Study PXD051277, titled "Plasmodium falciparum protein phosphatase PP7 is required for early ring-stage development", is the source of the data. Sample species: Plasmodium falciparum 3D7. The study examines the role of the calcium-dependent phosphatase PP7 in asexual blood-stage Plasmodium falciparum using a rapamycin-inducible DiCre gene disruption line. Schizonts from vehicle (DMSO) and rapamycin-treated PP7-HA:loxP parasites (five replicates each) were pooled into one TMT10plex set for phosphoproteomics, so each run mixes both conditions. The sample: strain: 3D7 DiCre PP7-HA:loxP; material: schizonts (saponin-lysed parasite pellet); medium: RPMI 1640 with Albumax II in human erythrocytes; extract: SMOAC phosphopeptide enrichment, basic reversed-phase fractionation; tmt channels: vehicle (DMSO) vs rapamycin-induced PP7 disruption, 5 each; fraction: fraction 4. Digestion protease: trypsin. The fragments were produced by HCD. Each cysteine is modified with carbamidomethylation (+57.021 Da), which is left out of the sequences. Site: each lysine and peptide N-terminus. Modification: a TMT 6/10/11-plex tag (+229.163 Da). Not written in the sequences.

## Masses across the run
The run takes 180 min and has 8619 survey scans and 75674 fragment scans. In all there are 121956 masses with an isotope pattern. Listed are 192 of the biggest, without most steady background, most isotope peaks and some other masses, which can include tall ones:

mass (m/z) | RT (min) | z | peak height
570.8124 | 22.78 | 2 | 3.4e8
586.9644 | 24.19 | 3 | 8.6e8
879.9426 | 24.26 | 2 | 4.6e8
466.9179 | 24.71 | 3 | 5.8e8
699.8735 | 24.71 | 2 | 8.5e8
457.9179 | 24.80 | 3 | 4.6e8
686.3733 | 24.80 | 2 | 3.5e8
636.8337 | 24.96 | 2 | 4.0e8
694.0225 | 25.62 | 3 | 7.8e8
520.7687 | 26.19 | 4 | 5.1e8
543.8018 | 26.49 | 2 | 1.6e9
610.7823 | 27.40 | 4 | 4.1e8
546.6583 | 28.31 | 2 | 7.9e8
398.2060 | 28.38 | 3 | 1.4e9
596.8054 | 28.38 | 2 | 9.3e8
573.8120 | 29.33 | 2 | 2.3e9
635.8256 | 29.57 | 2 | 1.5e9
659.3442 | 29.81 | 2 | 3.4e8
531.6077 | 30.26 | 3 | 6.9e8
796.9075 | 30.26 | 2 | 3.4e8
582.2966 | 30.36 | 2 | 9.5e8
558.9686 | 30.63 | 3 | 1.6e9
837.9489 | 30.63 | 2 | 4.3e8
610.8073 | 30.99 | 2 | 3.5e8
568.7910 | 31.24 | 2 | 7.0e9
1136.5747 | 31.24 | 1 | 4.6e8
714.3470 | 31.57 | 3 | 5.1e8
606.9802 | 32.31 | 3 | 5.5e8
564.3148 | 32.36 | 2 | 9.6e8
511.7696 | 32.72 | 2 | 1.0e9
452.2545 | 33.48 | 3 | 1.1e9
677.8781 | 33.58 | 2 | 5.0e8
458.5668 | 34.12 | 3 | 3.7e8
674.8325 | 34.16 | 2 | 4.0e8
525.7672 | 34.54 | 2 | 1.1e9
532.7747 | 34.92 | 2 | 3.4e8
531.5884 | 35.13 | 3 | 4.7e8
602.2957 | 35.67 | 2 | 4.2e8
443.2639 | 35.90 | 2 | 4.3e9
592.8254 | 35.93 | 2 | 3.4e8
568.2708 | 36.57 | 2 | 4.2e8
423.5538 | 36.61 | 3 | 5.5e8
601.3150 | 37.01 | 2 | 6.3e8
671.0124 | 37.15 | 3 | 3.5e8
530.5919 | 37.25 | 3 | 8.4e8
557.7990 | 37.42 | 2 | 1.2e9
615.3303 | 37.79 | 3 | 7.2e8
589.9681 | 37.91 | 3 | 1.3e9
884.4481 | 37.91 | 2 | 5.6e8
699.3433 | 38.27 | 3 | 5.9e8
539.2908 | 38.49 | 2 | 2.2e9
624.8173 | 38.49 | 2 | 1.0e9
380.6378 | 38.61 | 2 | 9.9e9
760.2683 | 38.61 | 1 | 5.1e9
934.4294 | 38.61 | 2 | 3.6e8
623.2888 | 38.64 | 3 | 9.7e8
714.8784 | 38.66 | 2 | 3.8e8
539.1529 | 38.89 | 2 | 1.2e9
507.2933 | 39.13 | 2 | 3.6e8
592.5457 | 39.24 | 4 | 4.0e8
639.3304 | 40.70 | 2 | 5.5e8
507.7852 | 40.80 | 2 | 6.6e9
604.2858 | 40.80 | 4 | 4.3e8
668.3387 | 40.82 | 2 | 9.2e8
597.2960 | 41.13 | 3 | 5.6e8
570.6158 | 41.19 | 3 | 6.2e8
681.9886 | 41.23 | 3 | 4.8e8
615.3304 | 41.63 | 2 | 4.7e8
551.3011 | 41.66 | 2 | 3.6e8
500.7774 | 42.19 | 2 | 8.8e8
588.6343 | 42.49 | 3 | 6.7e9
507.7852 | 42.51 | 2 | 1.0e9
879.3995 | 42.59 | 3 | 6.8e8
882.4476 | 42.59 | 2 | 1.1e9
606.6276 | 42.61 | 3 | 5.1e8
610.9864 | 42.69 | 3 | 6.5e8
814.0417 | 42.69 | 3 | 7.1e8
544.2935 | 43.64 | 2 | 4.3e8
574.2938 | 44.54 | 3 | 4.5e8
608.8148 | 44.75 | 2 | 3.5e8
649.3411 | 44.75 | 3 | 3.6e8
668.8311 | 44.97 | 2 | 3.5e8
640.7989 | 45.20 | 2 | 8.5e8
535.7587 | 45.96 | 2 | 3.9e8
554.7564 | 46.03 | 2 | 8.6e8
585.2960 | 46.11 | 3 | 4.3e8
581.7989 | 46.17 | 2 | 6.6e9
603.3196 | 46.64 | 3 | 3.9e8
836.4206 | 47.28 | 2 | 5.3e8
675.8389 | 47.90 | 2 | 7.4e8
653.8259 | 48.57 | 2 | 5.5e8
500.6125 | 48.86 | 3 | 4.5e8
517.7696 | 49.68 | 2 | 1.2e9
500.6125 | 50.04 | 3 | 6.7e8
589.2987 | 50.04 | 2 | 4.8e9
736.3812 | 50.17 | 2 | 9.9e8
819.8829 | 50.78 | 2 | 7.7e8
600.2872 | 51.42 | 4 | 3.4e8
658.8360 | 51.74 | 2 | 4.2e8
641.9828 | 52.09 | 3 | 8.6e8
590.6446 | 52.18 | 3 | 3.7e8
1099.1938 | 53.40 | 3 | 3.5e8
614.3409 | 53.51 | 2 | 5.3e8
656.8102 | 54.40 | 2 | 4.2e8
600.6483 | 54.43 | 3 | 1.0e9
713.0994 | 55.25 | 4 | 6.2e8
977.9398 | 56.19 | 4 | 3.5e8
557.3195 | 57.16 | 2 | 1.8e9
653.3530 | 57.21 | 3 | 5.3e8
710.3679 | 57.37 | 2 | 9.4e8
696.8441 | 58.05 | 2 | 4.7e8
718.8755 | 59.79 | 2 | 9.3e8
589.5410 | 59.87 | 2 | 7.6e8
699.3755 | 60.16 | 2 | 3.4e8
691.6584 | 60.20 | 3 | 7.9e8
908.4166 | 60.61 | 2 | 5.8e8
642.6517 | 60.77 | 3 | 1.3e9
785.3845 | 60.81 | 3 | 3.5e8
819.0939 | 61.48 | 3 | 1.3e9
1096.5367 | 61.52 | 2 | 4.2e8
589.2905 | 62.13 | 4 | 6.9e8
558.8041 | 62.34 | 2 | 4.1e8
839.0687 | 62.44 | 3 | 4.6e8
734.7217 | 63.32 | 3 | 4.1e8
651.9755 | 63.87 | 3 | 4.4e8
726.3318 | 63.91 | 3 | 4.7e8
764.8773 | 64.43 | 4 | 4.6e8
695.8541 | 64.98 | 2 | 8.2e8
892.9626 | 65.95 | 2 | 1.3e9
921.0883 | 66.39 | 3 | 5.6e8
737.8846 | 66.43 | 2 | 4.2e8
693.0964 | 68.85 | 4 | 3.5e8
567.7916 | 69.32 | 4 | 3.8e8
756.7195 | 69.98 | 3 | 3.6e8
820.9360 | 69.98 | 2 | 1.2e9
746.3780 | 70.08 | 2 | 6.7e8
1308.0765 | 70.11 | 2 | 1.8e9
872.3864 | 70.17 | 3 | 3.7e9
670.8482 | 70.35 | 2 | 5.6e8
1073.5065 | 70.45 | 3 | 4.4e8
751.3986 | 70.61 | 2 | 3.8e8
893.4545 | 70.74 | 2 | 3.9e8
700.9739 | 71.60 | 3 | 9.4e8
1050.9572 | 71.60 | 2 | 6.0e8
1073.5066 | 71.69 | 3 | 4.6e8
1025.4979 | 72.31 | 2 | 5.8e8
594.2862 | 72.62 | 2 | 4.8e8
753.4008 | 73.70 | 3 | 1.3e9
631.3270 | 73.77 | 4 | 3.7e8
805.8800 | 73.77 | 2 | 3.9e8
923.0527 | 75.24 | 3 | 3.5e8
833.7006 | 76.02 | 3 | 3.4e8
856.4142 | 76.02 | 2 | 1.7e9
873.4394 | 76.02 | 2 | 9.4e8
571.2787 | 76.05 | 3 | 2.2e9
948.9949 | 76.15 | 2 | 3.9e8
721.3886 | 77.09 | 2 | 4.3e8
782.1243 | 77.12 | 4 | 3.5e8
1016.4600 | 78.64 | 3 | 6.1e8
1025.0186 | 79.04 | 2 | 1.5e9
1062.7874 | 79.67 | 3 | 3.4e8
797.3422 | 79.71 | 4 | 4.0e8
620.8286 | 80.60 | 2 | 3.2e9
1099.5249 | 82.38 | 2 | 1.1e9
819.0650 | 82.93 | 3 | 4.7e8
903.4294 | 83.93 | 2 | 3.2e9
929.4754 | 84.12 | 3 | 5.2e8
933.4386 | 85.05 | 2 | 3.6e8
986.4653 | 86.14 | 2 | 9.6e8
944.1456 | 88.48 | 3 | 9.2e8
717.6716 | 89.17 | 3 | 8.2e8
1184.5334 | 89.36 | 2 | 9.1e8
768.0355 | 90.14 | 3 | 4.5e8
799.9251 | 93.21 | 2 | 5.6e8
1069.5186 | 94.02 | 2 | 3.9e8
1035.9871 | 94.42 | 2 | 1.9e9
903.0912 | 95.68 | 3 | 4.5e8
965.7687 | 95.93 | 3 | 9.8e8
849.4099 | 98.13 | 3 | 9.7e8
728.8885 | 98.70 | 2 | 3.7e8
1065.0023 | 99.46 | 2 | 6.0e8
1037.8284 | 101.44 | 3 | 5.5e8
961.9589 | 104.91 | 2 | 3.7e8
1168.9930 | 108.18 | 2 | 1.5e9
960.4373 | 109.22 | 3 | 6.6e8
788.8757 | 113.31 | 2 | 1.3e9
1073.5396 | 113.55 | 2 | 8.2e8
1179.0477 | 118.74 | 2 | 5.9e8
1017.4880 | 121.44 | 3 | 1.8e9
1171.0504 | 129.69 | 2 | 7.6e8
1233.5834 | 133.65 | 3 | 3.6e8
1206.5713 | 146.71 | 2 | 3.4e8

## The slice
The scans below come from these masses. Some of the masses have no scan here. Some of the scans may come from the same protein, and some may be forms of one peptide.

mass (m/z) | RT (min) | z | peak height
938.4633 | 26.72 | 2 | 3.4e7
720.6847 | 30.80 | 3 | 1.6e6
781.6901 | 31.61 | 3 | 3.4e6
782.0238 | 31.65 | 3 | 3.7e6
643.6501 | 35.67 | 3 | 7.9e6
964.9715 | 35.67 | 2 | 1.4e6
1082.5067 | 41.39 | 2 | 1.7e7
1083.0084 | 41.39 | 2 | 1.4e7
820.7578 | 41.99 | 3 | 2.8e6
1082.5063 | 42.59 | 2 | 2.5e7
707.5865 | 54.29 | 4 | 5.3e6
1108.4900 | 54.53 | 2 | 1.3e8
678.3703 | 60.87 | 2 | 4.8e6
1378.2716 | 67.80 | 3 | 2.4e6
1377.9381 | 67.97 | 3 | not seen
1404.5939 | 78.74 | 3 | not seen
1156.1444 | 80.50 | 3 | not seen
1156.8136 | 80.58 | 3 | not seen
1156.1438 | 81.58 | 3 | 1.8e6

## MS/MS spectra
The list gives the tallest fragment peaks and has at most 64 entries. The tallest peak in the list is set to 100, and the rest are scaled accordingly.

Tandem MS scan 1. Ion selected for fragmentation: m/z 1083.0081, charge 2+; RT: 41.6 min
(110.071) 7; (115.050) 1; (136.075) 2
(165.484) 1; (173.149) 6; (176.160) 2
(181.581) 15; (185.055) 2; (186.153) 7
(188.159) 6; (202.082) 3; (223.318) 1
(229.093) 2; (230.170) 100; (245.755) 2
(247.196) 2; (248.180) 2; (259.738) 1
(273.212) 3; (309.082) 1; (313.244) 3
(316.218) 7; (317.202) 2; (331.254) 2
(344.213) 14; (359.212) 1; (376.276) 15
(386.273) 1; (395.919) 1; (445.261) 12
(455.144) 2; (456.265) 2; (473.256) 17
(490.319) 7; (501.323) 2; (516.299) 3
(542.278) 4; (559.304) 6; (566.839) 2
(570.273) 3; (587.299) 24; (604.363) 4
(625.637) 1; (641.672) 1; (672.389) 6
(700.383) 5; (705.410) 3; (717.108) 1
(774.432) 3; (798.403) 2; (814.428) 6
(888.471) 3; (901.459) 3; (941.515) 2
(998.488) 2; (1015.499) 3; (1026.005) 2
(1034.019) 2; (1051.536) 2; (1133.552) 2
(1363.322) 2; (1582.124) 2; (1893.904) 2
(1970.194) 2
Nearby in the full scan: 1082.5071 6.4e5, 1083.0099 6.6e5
Rank 1: NENINSNYNS(ph)TNNK as its M+1 isotope (very likely)
Source protein: Copper-transporting ATPase (PF3D7_0904900, Q8I3A0)
Explained peaks:
y1 376.276
y2 490.319
y3 604.363
y4 705.410
b1 344.213
b2 473.256
b3 587.299
b4 700.383
b5 814.428
b6 901.459
b7 1015.499
y5-H3PO4 774.432
y6-H3PO4 888.471
y7-H3PO4 1051.536
b3-NH3 570.273
a1 316.218
a2 445.261
a3 559.304
a4 672.389
Imm-Y 136.075
tag ion 230.170

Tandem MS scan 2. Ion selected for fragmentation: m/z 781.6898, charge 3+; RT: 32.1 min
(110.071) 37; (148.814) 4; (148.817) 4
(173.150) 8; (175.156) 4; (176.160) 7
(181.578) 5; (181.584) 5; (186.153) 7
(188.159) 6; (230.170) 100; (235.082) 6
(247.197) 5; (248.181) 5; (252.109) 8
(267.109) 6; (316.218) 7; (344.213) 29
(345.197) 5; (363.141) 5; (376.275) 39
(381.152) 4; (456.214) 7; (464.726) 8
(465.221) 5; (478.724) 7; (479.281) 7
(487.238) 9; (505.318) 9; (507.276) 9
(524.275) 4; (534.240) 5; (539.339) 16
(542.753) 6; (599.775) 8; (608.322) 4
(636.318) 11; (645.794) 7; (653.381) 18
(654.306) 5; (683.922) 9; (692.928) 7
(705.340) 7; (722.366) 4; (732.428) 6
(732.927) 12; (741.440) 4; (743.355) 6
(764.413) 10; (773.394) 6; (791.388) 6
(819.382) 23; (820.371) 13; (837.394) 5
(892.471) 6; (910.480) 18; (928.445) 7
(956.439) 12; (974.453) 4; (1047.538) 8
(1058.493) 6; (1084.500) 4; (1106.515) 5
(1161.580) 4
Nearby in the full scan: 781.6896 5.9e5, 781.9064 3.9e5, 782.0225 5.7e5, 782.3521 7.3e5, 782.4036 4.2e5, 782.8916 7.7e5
Rank 1: NYES(ph)NHQNHEQNYK (near certain)
Source protein: Copper-transporting ATPase (PF3D7_0904900, Q8I3A0)
Explained peaks:
y1 376.275
y2 539.339
y3 653.381
y5 910.480
y6 1047.538
y6^2 524.275
y7 1161.580
b1 344.213
b2 507.276
b3 636.318
y4-NH3 764.413
y5-H2O 892.471
b4-H3PO4 705.340
b5-H3PO4 819.382
b6-H3PO4 956.439
b6-H3PO4^2 478.724
b7-H3PO4 1084.500
b7-H3PO4^2 542.753
b8-H3PO4^2 599.775
a1 316.218
a2 479.281
a3 608.322
internal NH 252.109
internal HE 267.109
internal NHE-H2O 363.141
internal NHE 381.152
Imm-H 110.071
tag ion 230.170

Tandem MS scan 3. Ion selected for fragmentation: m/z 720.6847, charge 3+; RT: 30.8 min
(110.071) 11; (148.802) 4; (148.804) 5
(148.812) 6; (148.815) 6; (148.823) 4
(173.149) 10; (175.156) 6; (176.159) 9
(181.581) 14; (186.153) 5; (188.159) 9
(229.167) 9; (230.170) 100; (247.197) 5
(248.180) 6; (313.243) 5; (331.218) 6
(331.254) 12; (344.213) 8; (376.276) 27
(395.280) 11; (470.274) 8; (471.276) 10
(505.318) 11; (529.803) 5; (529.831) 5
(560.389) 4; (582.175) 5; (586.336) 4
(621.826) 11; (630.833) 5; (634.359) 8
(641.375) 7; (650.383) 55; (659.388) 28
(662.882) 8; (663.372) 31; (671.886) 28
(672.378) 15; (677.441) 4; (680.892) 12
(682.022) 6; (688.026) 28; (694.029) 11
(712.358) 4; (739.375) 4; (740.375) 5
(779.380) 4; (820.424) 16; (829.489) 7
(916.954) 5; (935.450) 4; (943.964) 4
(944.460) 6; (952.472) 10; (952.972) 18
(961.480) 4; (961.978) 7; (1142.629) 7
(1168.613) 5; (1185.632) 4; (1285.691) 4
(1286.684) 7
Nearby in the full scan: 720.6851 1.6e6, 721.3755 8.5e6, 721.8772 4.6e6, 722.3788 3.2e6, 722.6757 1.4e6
Rank 1: NNKNES(ph)DGEEEK (near certain)
Source protein: Copper-transporting ATPase (PF3D7_0904900, Q8I3A0)
Explained peaks:
y1 376.276
y2 505.318
y3 634.359
y5 820.424
y6 935.450
b1 344.213
b5^2 529.803
b7-H3PO4^2 621.826
b10-H3PO4^2 779.380
parent-H3PO4^3 688.026
tag ion 230.170

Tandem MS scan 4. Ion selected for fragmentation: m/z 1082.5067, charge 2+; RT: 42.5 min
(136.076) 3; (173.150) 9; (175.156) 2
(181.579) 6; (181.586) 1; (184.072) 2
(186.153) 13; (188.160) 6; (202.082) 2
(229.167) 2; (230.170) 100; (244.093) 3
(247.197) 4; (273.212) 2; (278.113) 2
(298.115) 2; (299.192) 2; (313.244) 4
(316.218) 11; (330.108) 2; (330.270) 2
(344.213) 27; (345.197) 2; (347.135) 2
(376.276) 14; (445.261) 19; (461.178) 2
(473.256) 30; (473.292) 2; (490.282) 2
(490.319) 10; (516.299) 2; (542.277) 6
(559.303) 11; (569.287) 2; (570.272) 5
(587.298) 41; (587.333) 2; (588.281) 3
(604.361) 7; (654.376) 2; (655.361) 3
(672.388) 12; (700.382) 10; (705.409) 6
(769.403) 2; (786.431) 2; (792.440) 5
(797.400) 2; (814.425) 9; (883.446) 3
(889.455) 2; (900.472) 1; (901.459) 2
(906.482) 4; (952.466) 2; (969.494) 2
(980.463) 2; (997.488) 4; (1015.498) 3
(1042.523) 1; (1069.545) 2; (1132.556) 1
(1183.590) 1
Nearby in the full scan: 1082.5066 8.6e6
Rank 1: NENINSNY(ph)NSTNNK (toss-up); else NENINS(ph)NYNSTNNK (toss-up)
Positional isomers that this scan does not fully resolve.
Source protein: Copper-transporting ATPase (PF3D7_0904900, Q8I3A0)
Explained peaks for the leading candidate:
y1 376.276
y2 490.319
y3 604.361
y4 705.409
y5 792.440
y6 906.482
b1 344.213
b2 473.256
b3 587.298
b4 700.382
b5 814.425
b6 901.459
b7 1015.498
y2-NH3 473.292
y3-NH3 587.333
y6-NH3 889.455
b3-H2O 569.287
b3-NH3 570.272
b5-NH3 797.400
b6-H2O 883.446
b7-H2O 997.488
a1 316.218
a2 445.261
a3 559.303
a4 672.388
a5 786.431
internal NS-H2O 184.072
internal NS 202.082
internal EN 244.093
Imm-Y 136.076
tag ion 230.170

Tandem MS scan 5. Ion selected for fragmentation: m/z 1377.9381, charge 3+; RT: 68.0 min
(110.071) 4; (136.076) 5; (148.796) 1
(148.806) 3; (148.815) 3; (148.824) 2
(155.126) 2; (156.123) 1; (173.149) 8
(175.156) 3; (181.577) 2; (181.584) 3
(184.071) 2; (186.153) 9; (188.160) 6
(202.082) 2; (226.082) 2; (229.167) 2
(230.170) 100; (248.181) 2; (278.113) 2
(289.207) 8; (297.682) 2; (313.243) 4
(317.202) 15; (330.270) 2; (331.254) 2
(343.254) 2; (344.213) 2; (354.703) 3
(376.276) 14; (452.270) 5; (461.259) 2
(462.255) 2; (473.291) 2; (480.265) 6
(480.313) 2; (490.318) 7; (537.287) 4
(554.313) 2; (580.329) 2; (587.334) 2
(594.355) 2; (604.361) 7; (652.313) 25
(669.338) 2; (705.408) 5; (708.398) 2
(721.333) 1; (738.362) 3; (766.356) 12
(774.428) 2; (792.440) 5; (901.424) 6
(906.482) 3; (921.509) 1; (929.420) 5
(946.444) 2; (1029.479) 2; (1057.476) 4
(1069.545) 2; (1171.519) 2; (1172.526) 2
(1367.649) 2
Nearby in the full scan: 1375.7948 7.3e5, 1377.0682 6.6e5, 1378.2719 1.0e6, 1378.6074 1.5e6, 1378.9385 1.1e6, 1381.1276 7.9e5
Rank 1: SYGDNYQNCNVS(ph)EKNENINS(ph)NYNSTNNK (very likely); else SYGDNYQNCNVSEKNENINS(ph)NY(ph)NSTNNK (long shot)
Positional isomers that this scan does not fully resolve.
Source protein: Copper-transporting ATPase (PF3D7_0904900, Q8I3A0)
Explained peaks for the leading candidate:
y1 376.276
y2 490.318
y3 604.361
y4 705.408
y5 792.440
y6 906.482
y7 1069.545
b1 317.202
b2 480.265
b3 537.287
b4 652.313
b5 766.356
b6 929.420
b7 1057.476
b8 1171.519
y2-NH3 473.291
y3-NH3 587.334
y5-H2O 774.428
b2-H2O 462.255
a1 289.207
a2 452.270
a5 738.362
a6 901.424
a7 1029.479
internal NS-H2O 184.071
internal NS 202.082
internal NY 278.113
Imm-Y 136.076
tag ion 230.170
b8 13C 1172.526

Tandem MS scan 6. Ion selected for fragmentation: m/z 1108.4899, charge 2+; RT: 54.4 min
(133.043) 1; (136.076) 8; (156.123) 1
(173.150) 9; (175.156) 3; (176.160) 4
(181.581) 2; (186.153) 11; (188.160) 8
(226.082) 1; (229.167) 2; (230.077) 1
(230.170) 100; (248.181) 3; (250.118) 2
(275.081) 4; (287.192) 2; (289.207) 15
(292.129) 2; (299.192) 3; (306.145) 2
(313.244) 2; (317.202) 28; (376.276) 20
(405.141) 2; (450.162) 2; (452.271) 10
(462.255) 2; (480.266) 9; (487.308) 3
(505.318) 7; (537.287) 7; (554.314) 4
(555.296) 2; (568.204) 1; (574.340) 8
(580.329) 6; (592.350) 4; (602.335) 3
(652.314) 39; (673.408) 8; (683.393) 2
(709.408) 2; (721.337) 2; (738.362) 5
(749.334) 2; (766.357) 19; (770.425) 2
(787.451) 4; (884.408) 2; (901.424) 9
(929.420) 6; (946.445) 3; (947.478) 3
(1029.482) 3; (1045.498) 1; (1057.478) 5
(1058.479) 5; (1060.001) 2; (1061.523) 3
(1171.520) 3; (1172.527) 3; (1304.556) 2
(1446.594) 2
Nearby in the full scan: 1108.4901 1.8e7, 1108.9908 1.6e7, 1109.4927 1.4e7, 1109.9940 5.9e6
Compared with scan 5, the neutral mass is about 1915.83 Da lighter. The peaks in common include that scan's b2, b3, b4, b5, b6, b7, b8 and y1.
Rank 1: SYGDNYQNCNVS(ph)EK (near certain)
Source protein: Copper-transporting ATPase (PF3D7_0904900, Q8I3A0)
Explained peaks:
y1 376.276
y2 505.318
b1 317.202
b2 480.266
b3 537.287
b4 652.314
b5 766.357
b6 929.420
b7 1057.478
b8 1171.520
y2-H2O 487.308
y3-H3PO4 574.340
y4-H3PO4 673.408
y5-H3PO4 787.451
y6-H3PO4 947.478
y7-H3PO4 1061.523
b2-H2O 462.255
b5-NH3 749.334
a1 289.207
a2 452.271
a5 738.362
a6 901.424
a7 1029.482
internal DN 230.077
internal NC 275.081
internal YQ 292.129
internal YGDN 450.162
Imm-C(cam) 133.043
Imm-Y 136.076
tag ion 230.170
b7 13C 1058.479
b8 13C 1172.527

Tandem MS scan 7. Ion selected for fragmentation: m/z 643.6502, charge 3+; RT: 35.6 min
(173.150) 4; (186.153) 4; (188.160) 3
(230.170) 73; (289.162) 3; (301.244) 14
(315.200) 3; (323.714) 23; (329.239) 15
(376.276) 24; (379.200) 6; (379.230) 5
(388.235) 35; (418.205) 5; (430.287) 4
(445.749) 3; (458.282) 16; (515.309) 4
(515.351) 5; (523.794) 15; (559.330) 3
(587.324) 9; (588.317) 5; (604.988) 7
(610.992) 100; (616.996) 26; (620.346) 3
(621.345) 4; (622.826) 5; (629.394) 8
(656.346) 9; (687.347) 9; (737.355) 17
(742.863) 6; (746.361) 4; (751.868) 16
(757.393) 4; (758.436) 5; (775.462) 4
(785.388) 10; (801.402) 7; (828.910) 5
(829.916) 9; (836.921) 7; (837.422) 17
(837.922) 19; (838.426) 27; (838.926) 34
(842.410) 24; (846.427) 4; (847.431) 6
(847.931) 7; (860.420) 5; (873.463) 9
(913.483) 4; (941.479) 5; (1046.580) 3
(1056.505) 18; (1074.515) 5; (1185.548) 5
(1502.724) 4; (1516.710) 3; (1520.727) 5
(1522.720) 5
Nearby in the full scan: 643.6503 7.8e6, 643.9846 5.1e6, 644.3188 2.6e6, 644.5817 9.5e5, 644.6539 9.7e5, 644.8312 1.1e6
Rank 1: VEES(ph)EGVDENRK (near certain)
Source protein: Copper-transporting ATPase (PF3D7_0904900, Q8I3A0)
Explained peaks:
y1 376.276
y3^2 323.714
y4 775.462
y4^2 388.235
y5^2 445.749
y7 1046.580
y7^2 523.794
y8^2 588.317
b1 329.239
b2 458.282
b3 587.324
y2-NH3 515.351
y3-NH3 629.394
y3-NH3^2 315.200
y4-NH3 758.436
y4-H2O^2 379.230
y5-NH3 873.463
y9-H3PO4^2 622.826
y10-H3PO4^2 687.347
y11-H3PO4 1502.724
y11-H3PO4^2 751.868
b4-H3PO4 656.346
b5-H3PO4 785.388
b6-H3PO4 842.410
b7-H3PO4 941.479
b8-H3PO4 1056.505
b9-H3PO4 1185.548
a1 301.244
a2 430.287
a3 559.330
parent-H3PO4^3 610.992
tag ion 230.170

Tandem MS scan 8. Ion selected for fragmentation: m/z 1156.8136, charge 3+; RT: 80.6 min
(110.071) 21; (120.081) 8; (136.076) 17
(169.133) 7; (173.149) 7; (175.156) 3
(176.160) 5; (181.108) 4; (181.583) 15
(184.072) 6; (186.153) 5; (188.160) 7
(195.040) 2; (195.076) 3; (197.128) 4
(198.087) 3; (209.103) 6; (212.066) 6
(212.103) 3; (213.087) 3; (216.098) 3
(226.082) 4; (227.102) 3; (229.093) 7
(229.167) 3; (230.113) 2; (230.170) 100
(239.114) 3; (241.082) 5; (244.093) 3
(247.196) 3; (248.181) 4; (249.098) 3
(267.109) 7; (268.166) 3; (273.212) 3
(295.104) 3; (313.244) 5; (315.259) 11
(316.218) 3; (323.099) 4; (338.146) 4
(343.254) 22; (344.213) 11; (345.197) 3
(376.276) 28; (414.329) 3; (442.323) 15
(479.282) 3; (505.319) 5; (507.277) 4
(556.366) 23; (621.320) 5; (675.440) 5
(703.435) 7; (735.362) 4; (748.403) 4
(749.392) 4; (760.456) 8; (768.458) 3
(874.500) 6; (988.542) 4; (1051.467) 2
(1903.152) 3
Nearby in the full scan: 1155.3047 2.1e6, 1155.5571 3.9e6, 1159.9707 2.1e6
Rank 1: NYNNSNDNYNSNNNYYYDY(ph)NEEK as its M+2 isotope (long shot); else NYNNSNDNYNSNNNYYY(ph)DYNEEK as its M+2 isotope (long shot); else NYNNSNDNY(ph)NSNNNYYYDYNEEK as its M+2 isotope (long shot); else NYNNSNDNYNSNNNYY(ph)YDYNEEK as its M+2 isotope (long shot)
Positional isomers that this scan does not fully resolve.
Source protein: Copper-transporting ATPase (PF3D7_0904900, Q8I3A0), if the peptide is right
Explained peaks for the leading candidate:
y1 376.276
y2 505.319
y4 748.403
b1 344.213
b2 507.277
b3 621.320
b4 735.362
b7 1051.467
a1 316.218
a2 479.282
Imm-Y 136.076
tag ion 230.170

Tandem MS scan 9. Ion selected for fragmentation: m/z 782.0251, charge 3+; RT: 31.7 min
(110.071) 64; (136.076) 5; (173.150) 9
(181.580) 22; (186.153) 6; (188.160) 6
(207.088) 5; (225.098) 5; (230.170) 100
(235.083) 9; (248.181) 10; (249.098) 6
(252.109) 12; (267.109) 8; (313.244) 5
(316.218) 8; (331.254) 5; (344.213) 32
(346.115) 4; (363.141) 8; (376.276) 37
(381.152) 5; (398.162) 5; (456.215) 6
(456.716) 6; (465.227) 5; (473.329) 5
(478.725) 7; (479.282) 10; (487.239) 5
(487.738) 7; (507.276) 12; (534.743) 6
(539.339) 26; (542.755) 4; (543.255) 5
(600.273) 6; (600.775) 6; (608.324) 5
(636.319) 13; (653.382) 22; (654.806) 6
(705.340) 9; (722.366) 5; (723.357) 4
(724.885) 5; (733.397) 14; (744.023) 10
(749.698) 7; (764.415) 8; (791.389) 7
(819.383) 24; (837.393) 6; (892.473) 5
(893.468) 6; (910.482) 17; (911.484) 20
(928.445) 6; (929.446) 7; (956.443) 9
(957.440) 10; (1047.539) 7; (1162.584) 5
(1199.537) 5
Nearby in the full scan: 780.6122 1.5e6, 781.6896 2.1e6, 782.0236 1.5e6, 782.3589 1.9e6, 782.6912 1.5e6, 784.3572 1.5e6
Rank 1: NYES(ph)NHQNHEQNYK as its M+1 isotope (very likely)
Source protein: Copper-transporting ATPase (PF3D7_0904900, Q8I3A0)
Explained peaks:
y1 376.276
y2 539.339
y3 653.382
y5 910.482
y6 1047.539
b1 344.213
b2 507.276
b3 636.319
y4-NH3 764.415
y5-H2O 892.473
b4-H3PO4 705.340
b5-H3PO4 819.383
b6-H3PO4 956.443
b6-H3PO4^2 478.725
b7-H3PO4^2 542.755
a1 316.218
a2 479.282
a3 608.324
internal HE-H2O 249.098
internal NH 252.109
internal HE 267.109
internal NHE-H2O 363.141
internal NHE 381.152
Imm-H 110.071
Imm-Y 136.076
tag ion 230.170
b7-H3PO4^2 13C 543.255
y5 13C 911.484
b6-H3PO4 13C 957.440

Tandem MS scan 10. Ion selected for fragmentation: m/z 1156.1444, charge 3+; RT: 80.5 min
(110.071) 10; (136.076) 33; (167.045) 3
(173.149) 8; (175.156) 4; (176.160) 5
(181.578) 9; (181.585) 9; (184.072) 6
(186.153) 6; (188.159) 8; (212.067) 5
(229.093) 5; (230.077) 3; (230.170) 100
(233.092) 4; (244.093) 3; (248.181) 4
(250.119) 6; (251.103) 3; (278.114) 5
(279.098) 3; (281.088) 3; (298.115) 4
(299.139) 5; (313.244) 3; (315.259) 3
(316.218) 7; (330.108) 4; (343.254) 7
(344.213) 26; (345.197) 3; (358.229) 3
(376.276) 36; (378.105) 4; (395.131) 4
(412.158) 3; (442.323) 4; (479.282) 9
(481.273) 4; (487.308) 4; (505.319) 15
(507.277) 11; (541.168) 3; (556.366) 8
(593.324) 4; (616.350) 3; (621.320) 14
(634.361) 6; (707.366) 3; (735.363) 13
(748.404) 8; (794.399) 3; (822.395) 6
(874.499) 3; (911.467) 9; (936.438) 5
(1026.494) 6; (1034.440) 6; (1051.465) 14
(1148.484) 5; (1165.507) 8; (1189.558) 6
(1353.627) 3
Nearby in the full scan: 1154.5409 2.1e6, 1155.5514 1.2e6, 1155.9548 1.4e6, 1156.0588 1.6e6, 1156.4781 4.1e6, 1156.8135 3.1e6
Rank 1: NYNNSNDNYNS(ph)NNNYYYDYNEEK (long shot); else NYNNSNDNYNSNNNYY(ph)YDYNEEK (long shot); else NYNNSNDNYNSNNNY(ph)YYDYNEEK (long shot); else NYNNSNDNY(ph)NSNNNYYYDYNEEK (long shot)
Positional isomers that this scan does not fully resolve.
Source protein: Copper-transporting ATPase (PF3D7_0904900, Q8I3A0)
Explained peaks for the leading candidate:
y1 376.276
y2 505.319
y3 634.361
y4 748.404
y5 911.467
y6 1026.494
y7 1189.558
b1 344.213
b2 507.277
b3 621.320
b4 735.363
b5 822.395
b6 936.438
b7 1051.465
b8 1165.507
y2-H2O 487.308
y3-H2O 616.350
b7-NH3 1034.440
b8-NH3 1148.484
a1 316.218
a2 479.282
a3 593.324
a4 707.366
a5 794.399
internal NN 229.093
internal ND 230.077
internal NE 244.093
internal YN-CO 250.119
internal YD-CO 251.103
internal YN 278.114
internal YD 279.098
Imm-Y 136.076
tag ion 230.170

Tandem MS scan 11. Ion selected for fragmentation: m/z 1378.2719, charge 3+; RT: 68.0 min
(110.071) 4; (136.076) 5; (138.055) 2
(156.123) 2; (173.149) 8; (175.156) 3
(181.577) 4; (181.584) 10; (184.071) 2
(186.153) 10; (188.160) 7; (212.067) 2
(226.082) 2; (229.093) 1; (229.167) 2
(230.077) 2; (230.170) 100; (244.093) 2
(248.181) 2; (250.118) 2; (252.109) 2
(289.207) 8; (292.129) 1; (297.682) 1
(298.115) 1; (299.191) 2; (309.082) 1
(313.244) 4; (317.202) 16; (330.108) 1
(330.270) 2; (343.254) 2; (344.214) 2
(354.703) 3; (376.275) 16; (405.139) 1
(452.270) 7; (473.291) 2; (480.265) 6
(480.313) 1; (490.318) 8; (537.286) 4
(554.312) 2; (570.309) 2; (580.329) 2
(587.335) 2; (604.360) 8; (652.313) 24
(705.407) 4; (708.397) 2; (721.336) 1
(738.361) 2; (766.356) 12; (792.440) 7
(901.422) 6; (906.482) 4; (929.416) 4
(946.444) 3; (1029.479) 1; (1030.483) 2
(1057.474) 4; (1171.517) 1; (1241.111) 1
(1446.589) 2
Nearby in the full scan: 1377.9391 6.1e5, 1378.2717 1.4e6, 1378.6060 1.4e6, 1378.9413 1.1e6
Rank 1: SYGDNYQNCNVS(ph)EKNENINS(ph)NYNSTNNK as its M+1 isotope (toss-up); else SYGDNYQNCNVSEKNENINS(ph)NY(ph)NSTNNK as its M+1 isotope (long shot); else SYGDNYQNCNVS(ph)EKNENINSNY(ph)NSTNNK as its M+1 isotope (long shot); else SYGDNYQNCN(deam)VS(ph)EKNENINS(ph)NYNSTNNK (long shot)
Source protein: Copper-transporting ATPase (PF3D7_0904900, Q8I3A0)
Explained peaks for the leading candidate:
y1 376.275
y2 490.318
y3 604.360
y4 705.407
y5 792.440
y6 906.482
b1 317.202
b2 480.265
b3 537.286
b4 652.313
b5 766.356
b6 929.416
b7 1057.474
b8 1171.517
y2-NH3 473.291
y3-NH3 587.335
a1 289.207
a2 452.270
a5 738.361
a6 901.422
a7 1029.479
Imm-Y 136.076
tag ion 230.170
a7 13C 1030.483

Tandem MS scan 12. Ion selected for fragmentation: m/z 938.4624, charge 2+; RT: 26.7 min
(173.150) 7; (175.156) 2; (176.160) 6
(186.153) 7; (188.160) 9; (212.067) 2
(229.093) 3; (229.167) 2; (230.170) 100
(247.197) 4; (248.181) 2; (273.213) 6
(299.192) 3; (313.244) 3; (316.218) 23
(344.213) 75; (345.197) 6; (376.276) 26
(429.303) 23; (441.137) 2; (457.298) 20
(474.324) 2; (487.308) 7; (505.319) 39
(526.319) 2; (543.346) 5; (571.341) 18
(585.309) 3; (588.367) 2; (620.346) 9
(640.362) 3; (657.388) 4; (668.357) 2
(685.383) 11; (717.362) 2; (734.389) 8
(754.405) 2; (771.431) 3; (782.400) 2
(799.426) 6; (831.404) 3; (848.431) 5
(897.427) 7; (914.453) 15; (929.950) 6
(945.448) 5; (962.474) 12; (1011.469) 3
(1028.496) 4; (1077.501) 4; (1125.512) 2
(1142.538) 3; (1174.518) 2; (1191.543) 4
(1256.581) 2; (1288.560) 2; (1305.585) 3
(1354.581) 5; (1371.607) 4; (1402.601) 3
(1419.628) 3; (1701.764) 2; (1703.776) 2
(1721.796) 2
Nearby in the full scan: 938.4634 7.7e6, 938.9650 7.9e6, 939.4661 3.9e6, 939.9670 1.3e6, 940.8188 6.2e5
Rank 1: NINNNDNNNDEK (near certain)
Source protein: Copper-transporting ATPase (PF3D7_0904900, Q8I3A0)
Explained peaks:
y1 376.276
y2 505.319
y3 620.346
y4 734.389
y5 848.431
y6 962.474
y7 1077.501
y8 1191.543
y9 1305.585
y10 1419.628
b1 344.213
b2 457.298
b3 571.341
b4 685.383
b5 799.426
b6 914.453
b7 1028.496
b8 1142.538
b9 1256.581
b10 1371.607
y2-H2O 487.308
y4-NH3 717.362
y5-NH3 831.404
y6-NH3 945.448
y8-NH3 1174.518
y9-NH3 1288.560
y10-NH3 1402.601
b4-NH3 668.357
b5-NH3 782.400
b6-NH3 897.427
b7-NH3 1011.469
b8-NH3 1125.512
b10-NH3 1354.581
a1 316.218
a2 429.303
a3 543.346
a4 657.388
a5 771.431
parent-NH3^2 929.950
internal NN 229.093
tag ion 230.170

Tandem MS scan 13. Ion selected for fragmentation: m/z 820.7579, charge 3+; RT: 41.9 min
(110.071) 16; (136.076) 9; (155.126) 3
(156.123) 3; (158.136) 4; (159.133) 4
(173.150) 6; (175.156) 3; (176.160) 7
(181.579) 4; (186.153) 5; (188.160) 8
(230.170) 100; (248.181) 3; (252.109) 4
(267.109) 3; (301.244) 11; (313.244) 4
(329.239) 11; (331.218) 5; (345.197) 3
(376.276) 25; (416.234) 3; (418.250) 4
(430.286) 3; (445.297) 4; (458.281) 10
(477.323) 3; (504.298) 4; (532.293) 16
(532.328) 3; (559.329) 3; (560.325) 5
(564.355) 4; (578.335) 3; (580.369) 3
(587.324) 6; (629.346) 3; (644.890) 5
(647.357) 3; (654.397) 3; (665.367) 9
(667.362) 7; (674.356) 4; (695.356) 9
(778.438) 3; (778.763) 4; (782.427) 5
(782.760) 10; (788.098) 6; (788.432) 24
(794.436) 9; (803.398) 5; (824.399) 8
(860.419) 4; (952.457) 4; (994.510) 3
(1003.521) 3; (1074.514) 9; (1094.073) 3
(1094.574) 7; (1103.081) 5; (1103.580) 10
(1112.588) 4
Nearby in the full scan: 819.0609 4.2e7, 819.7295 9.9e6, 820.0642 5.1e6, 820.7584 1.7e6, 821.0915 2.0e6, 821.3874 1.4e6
Compared with scan 7, this peptide measures about 531.32 Da heavier. The peaks in common include scan 7's b1, b2, b3 and y1.
Rank 1: VEESEGVDENRKSS(ph)K (likely); else VEESEGVDENRKS(ph)SK (long shot)
Positional isomers that this scan does not fully resolve.
Source protein: Copper-transporting ATPase (PF3D7_0904900, Q8I3A0)
Explained peaks for the leading candidate:
y1 376.276
b1 329.239
b2 458.281
b3 587.324
b4 674.356
b5 803.398
b6 860.419
b8 1074.514
y2-H3PO4 445.297
y3-H3PO4 532.328
y6-H3PO4^2 580.369
y7-H3PO4^2 644.890
a1 301.244
a2 430.286
a3 559.329
parent-H3PO4^3 788.098
tag ion 230.170

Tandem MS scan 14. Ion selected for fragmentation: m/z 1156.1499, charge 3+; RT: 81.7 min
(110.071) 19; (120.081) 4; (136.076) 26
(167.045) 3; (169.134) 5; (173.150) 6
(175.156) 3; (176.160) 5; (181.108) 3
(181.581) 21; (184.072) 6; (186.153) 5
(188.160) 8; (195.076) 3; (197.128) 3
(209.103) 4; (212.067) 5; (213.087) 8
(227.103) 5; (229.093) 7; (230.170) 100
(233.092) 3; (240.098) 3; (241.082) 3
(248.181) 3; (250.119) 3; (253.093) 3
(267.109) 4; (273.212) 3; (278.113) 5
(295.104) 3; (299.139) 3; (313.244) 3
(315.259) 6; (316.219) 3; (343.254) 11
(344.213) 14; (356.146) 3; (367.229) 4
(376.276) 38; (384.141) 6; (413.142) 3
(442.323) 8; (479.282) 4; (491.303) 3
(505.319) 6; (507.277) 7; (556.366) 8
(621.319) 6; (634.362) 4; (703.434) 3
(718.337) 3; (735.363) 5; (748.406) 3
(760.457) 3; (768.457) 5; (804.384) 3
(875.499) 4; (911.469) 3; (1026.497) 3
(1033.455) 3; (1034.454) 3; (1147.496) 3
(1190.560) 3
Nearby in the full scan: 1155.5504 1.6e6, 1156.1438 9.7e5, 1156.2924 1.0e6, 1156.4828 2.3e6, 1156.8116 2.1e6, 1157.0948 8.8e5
Rank 1: NYNNS(ph)NDNYNSNNNYYYDYNEEK (likely)
Source protein: Copper-transporting ATPase (PF3D7_0904900, Q8I3A0), if the peptide is right
Explained peaks:
y1 376.276
y2 505.319
y3 634.362
y4 748.406
y5 911.469
y6 1026.497
b1 344.213
b2 507.277
b3 621.319
b4 735.363
b4-NH3 718.337
b5-H3PO4 804.384
b7-H3PO4 1033.455
b8-H3PO4 1147.496
a1 316.219
a2 479.282
Imm-Y 136.076
tag ion 230.170
b7-H3PO4 13C 1034.454

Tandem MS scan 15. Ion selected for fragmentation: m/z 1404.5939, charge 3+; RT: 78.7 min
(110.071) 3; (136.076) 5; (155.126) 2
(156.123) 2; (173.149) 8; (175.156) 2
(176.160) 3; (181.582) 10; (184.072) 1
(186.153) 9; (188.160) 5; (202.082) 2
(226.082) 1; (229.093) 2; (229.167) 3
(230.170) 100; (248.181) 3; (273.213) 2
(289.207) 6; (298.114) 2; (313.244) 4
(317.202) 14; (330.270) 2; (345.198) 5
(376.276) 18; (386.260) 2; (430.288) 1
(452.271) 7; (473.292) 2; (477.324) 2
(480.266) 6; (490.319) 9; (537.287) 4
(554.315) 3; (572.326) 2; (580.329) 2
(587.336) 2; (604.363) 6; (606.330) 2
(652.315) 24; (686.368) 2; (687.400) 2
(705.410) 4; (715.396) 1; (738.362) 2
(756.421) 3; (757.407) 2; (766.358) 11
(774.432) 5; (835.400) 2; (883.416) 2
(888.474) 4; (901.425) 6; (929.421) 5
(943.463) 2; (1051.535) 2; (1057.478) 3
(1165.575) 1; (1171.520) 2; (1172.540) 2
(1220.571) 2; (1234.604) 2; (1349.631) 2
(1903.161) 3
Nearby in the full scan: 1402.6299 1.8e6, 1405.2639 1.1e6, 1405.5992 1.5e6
Against scan 5, this peptide measures about 79.97 Da heavier. Shared peaks include scan 5's b5, b6, b7, b8, y1, y2, y3 and y4.
Rank 1: SYGDNYQNCNVS(ph)EKNENINS(ph)NYNS(ph)TNNK (very likely)
Source protein: Copper-transporting ATPase (PF3D7_0904900, Q8I3A0)
Explained peaks:
y1 376.276
y2 490.319
y3 604.363
y4 705.410
b1 317.202
b2 480.266
b3 537.287
b4 652.315
b5 766.358
b6 929.421
b7 1057.478
b8 1171.520
y2-NH3 473.292
y3-NH3 587.336
y4-H2O 687.400
y5-H3PO4 774.432
y6-H3PO4 888.474
y7-H3PO4 1051.535
y8-H3PO4 1165.575
a1 289.207
a2 452.271
a5 738.362
a6 901.425
internal NN 229.093
internal KNEN 715.396
Imm-Y 136.076
tag ion 230.170

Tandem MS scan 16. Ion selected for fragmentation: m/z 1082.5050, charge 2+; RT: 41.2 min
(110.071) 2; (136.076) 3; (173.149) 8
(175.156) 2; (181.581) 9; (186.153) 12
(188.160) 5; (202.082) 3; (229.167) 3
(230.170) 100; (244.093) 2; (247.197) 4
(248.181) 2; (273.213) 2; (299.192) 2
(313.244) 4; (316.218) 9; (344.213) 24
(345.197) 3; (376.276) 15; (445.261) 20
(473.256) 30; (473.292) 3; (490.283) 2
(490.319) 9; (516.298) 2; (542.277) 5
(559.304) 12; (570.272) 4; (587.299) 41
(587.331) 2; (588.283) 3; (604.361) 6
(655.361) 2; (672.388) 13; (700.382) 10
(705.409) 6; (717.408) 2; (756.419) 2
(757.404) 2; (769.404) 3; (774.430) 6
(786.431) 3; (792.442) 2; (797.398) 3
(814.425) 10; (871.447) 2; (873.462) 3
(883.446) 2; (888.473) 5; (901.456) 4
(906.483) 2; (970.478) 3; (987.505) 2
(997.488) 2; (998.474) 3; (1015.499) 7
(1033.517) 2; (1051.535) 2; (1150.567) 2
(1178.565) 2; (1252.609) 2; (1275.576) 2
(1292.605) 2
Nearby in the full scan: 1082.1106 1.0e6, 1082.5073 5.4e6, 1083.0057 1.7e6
Compared with scan 5, the neutral mass is about 1967.80 Da lighter. Recurring here: that scan's y1, y2, y3 and y4.
Rank 1: NENINSNYNS(ph)TNNK (near certain)
Source protein: Copper-transporting ATPase (PF3D7_0904900, Q8I3A0)
Explained peaks:
y1 376.276
y2 490.319
y3 604.361
y4 705.409
b1 344.213
b2 473.256
b3 587.299
b4 700.382
b5 814.425
b6 901.456
b7 1015.499
b8 1178.565
b9 1292.605
y2-NH3 473.292
y3-NH3 587.331
y5-H3PO4 774.430
y6-H3PO4 888.473
y7-H3PO4 1051.535
y9-H3PO4 1252.609
b3-NH3 570.272
b5-NH3 797.398
b6-H2O 883.446
b7-H2O 997.488
b7-NH3 998.474
b9-NH3 1275.576
a1 316.218
a2 445.261
a3 559.304
a4 672.388
a5 786.431
a6 873.462
a7 987.505
a8 1150.567
parent-H3PO4^2 1033.517
internal NS 202.082
internal EN 244.093
Imm-Y 136.076
tag ion 230.170

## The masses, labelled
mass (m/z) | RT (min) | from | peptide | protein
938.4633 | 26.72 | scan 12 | NINNNDNNNDEK | Copper-transporting ATPase (Q8I3A0)
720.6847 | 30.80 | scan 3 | NNKNES(ph)DGEEEK | Copper-transporting ATPase (Q8I3A0)
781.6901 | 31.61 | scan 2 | NYES(ph)NHQNHEQNYK | Copper-transporting ATPase (Q8I3A0)
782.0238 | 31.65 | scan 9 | NYES(ph)NHQNHEQNYK as its M+1 isotope | Copper-transporting ATPase (Q8I3A0)
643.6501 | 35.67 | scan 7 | VEES(ph)EGVDENRK | Copper-transporting ATPase (Q8I3A0)
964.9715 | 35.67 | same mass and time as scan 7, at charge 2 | VEES(ph)EGVDENRK | Copper-transporting ATPase (Q8I3A0)
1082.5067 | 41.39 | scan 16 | NENINSNYNS(ph)TNNK | Copper-transporting ATPase (Q8I3A0)
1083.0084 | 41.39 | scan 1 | NENINSNYNS(ph)TNNK as its M+1 isotope | Copper-transporting ATPase (Q8I3A0)
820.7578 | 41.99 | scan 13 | VEESEGVDENRKSS(ph)K (site uncertain) | Copper-transporting ATPase (Q8I3A0)
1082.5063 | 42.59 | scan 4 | NENINSNY(ph)NSTNNK (site uncertain) | Copper-transporting ATPase (Q8I3A0)
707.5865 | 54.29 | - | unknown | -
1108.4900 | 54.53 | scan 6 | SYGDNYQNCNVS(ph)EK | Copper-transporting ATPase (Q8I3A0)
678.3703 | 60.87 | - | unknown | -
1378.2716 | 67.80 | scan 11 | SYGDNYQNCNVS(ph)EKNENINS(ph)NYNSTNNK as its M+1 isotope (modification uncertain) | Copper-transporting ATPase (Q8I3A0)
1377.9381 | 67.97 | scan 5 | SYGDNYQNCNVS(ph)EKNENINS(ph)NYNSTNNK (site uncertain) | Copper-transporting ATPase (Q8I3A0)
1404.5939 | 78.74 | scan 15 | SYGDNYQNCNVS(ph)EKNENINS(ph)NYNS(ph)TNNK | Copper-transporting ATPase (Q8I3A0)
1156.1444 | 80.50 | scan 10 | NYNNSNDNYNS(ph)NNNYYYDYNEEK (site uncertain) | Copper-transporting ATPase (Q8I3A0)
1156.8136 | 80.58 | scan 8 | NYNNSNDNYNSNNNYYYDY(ph)NEEK as its M+2 isotope (only a guess) | Copper-transporting ATPase (Q8I3A0), if the peptide is right
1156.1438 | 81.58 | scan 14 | NYNNS(ph)NDNYNSNNNYYYDYNEEK (uncertain) | Copper-transporting ATPase (Q8I3A0), if the peptide is right

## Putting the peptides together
- Scans 1, 2, 3, 4, 5, 6, 7, 9, 10, 11, 12, 13, 15 and 16: 9 peptides of Copper-transporting ATPase (PF3D7_0904900, Q8I3A0). These scans cover residues 227-268, 284-298, 351-373, 774-785 and 849-860 of its 2568 residues. Scans 8 and 14 may belong here too.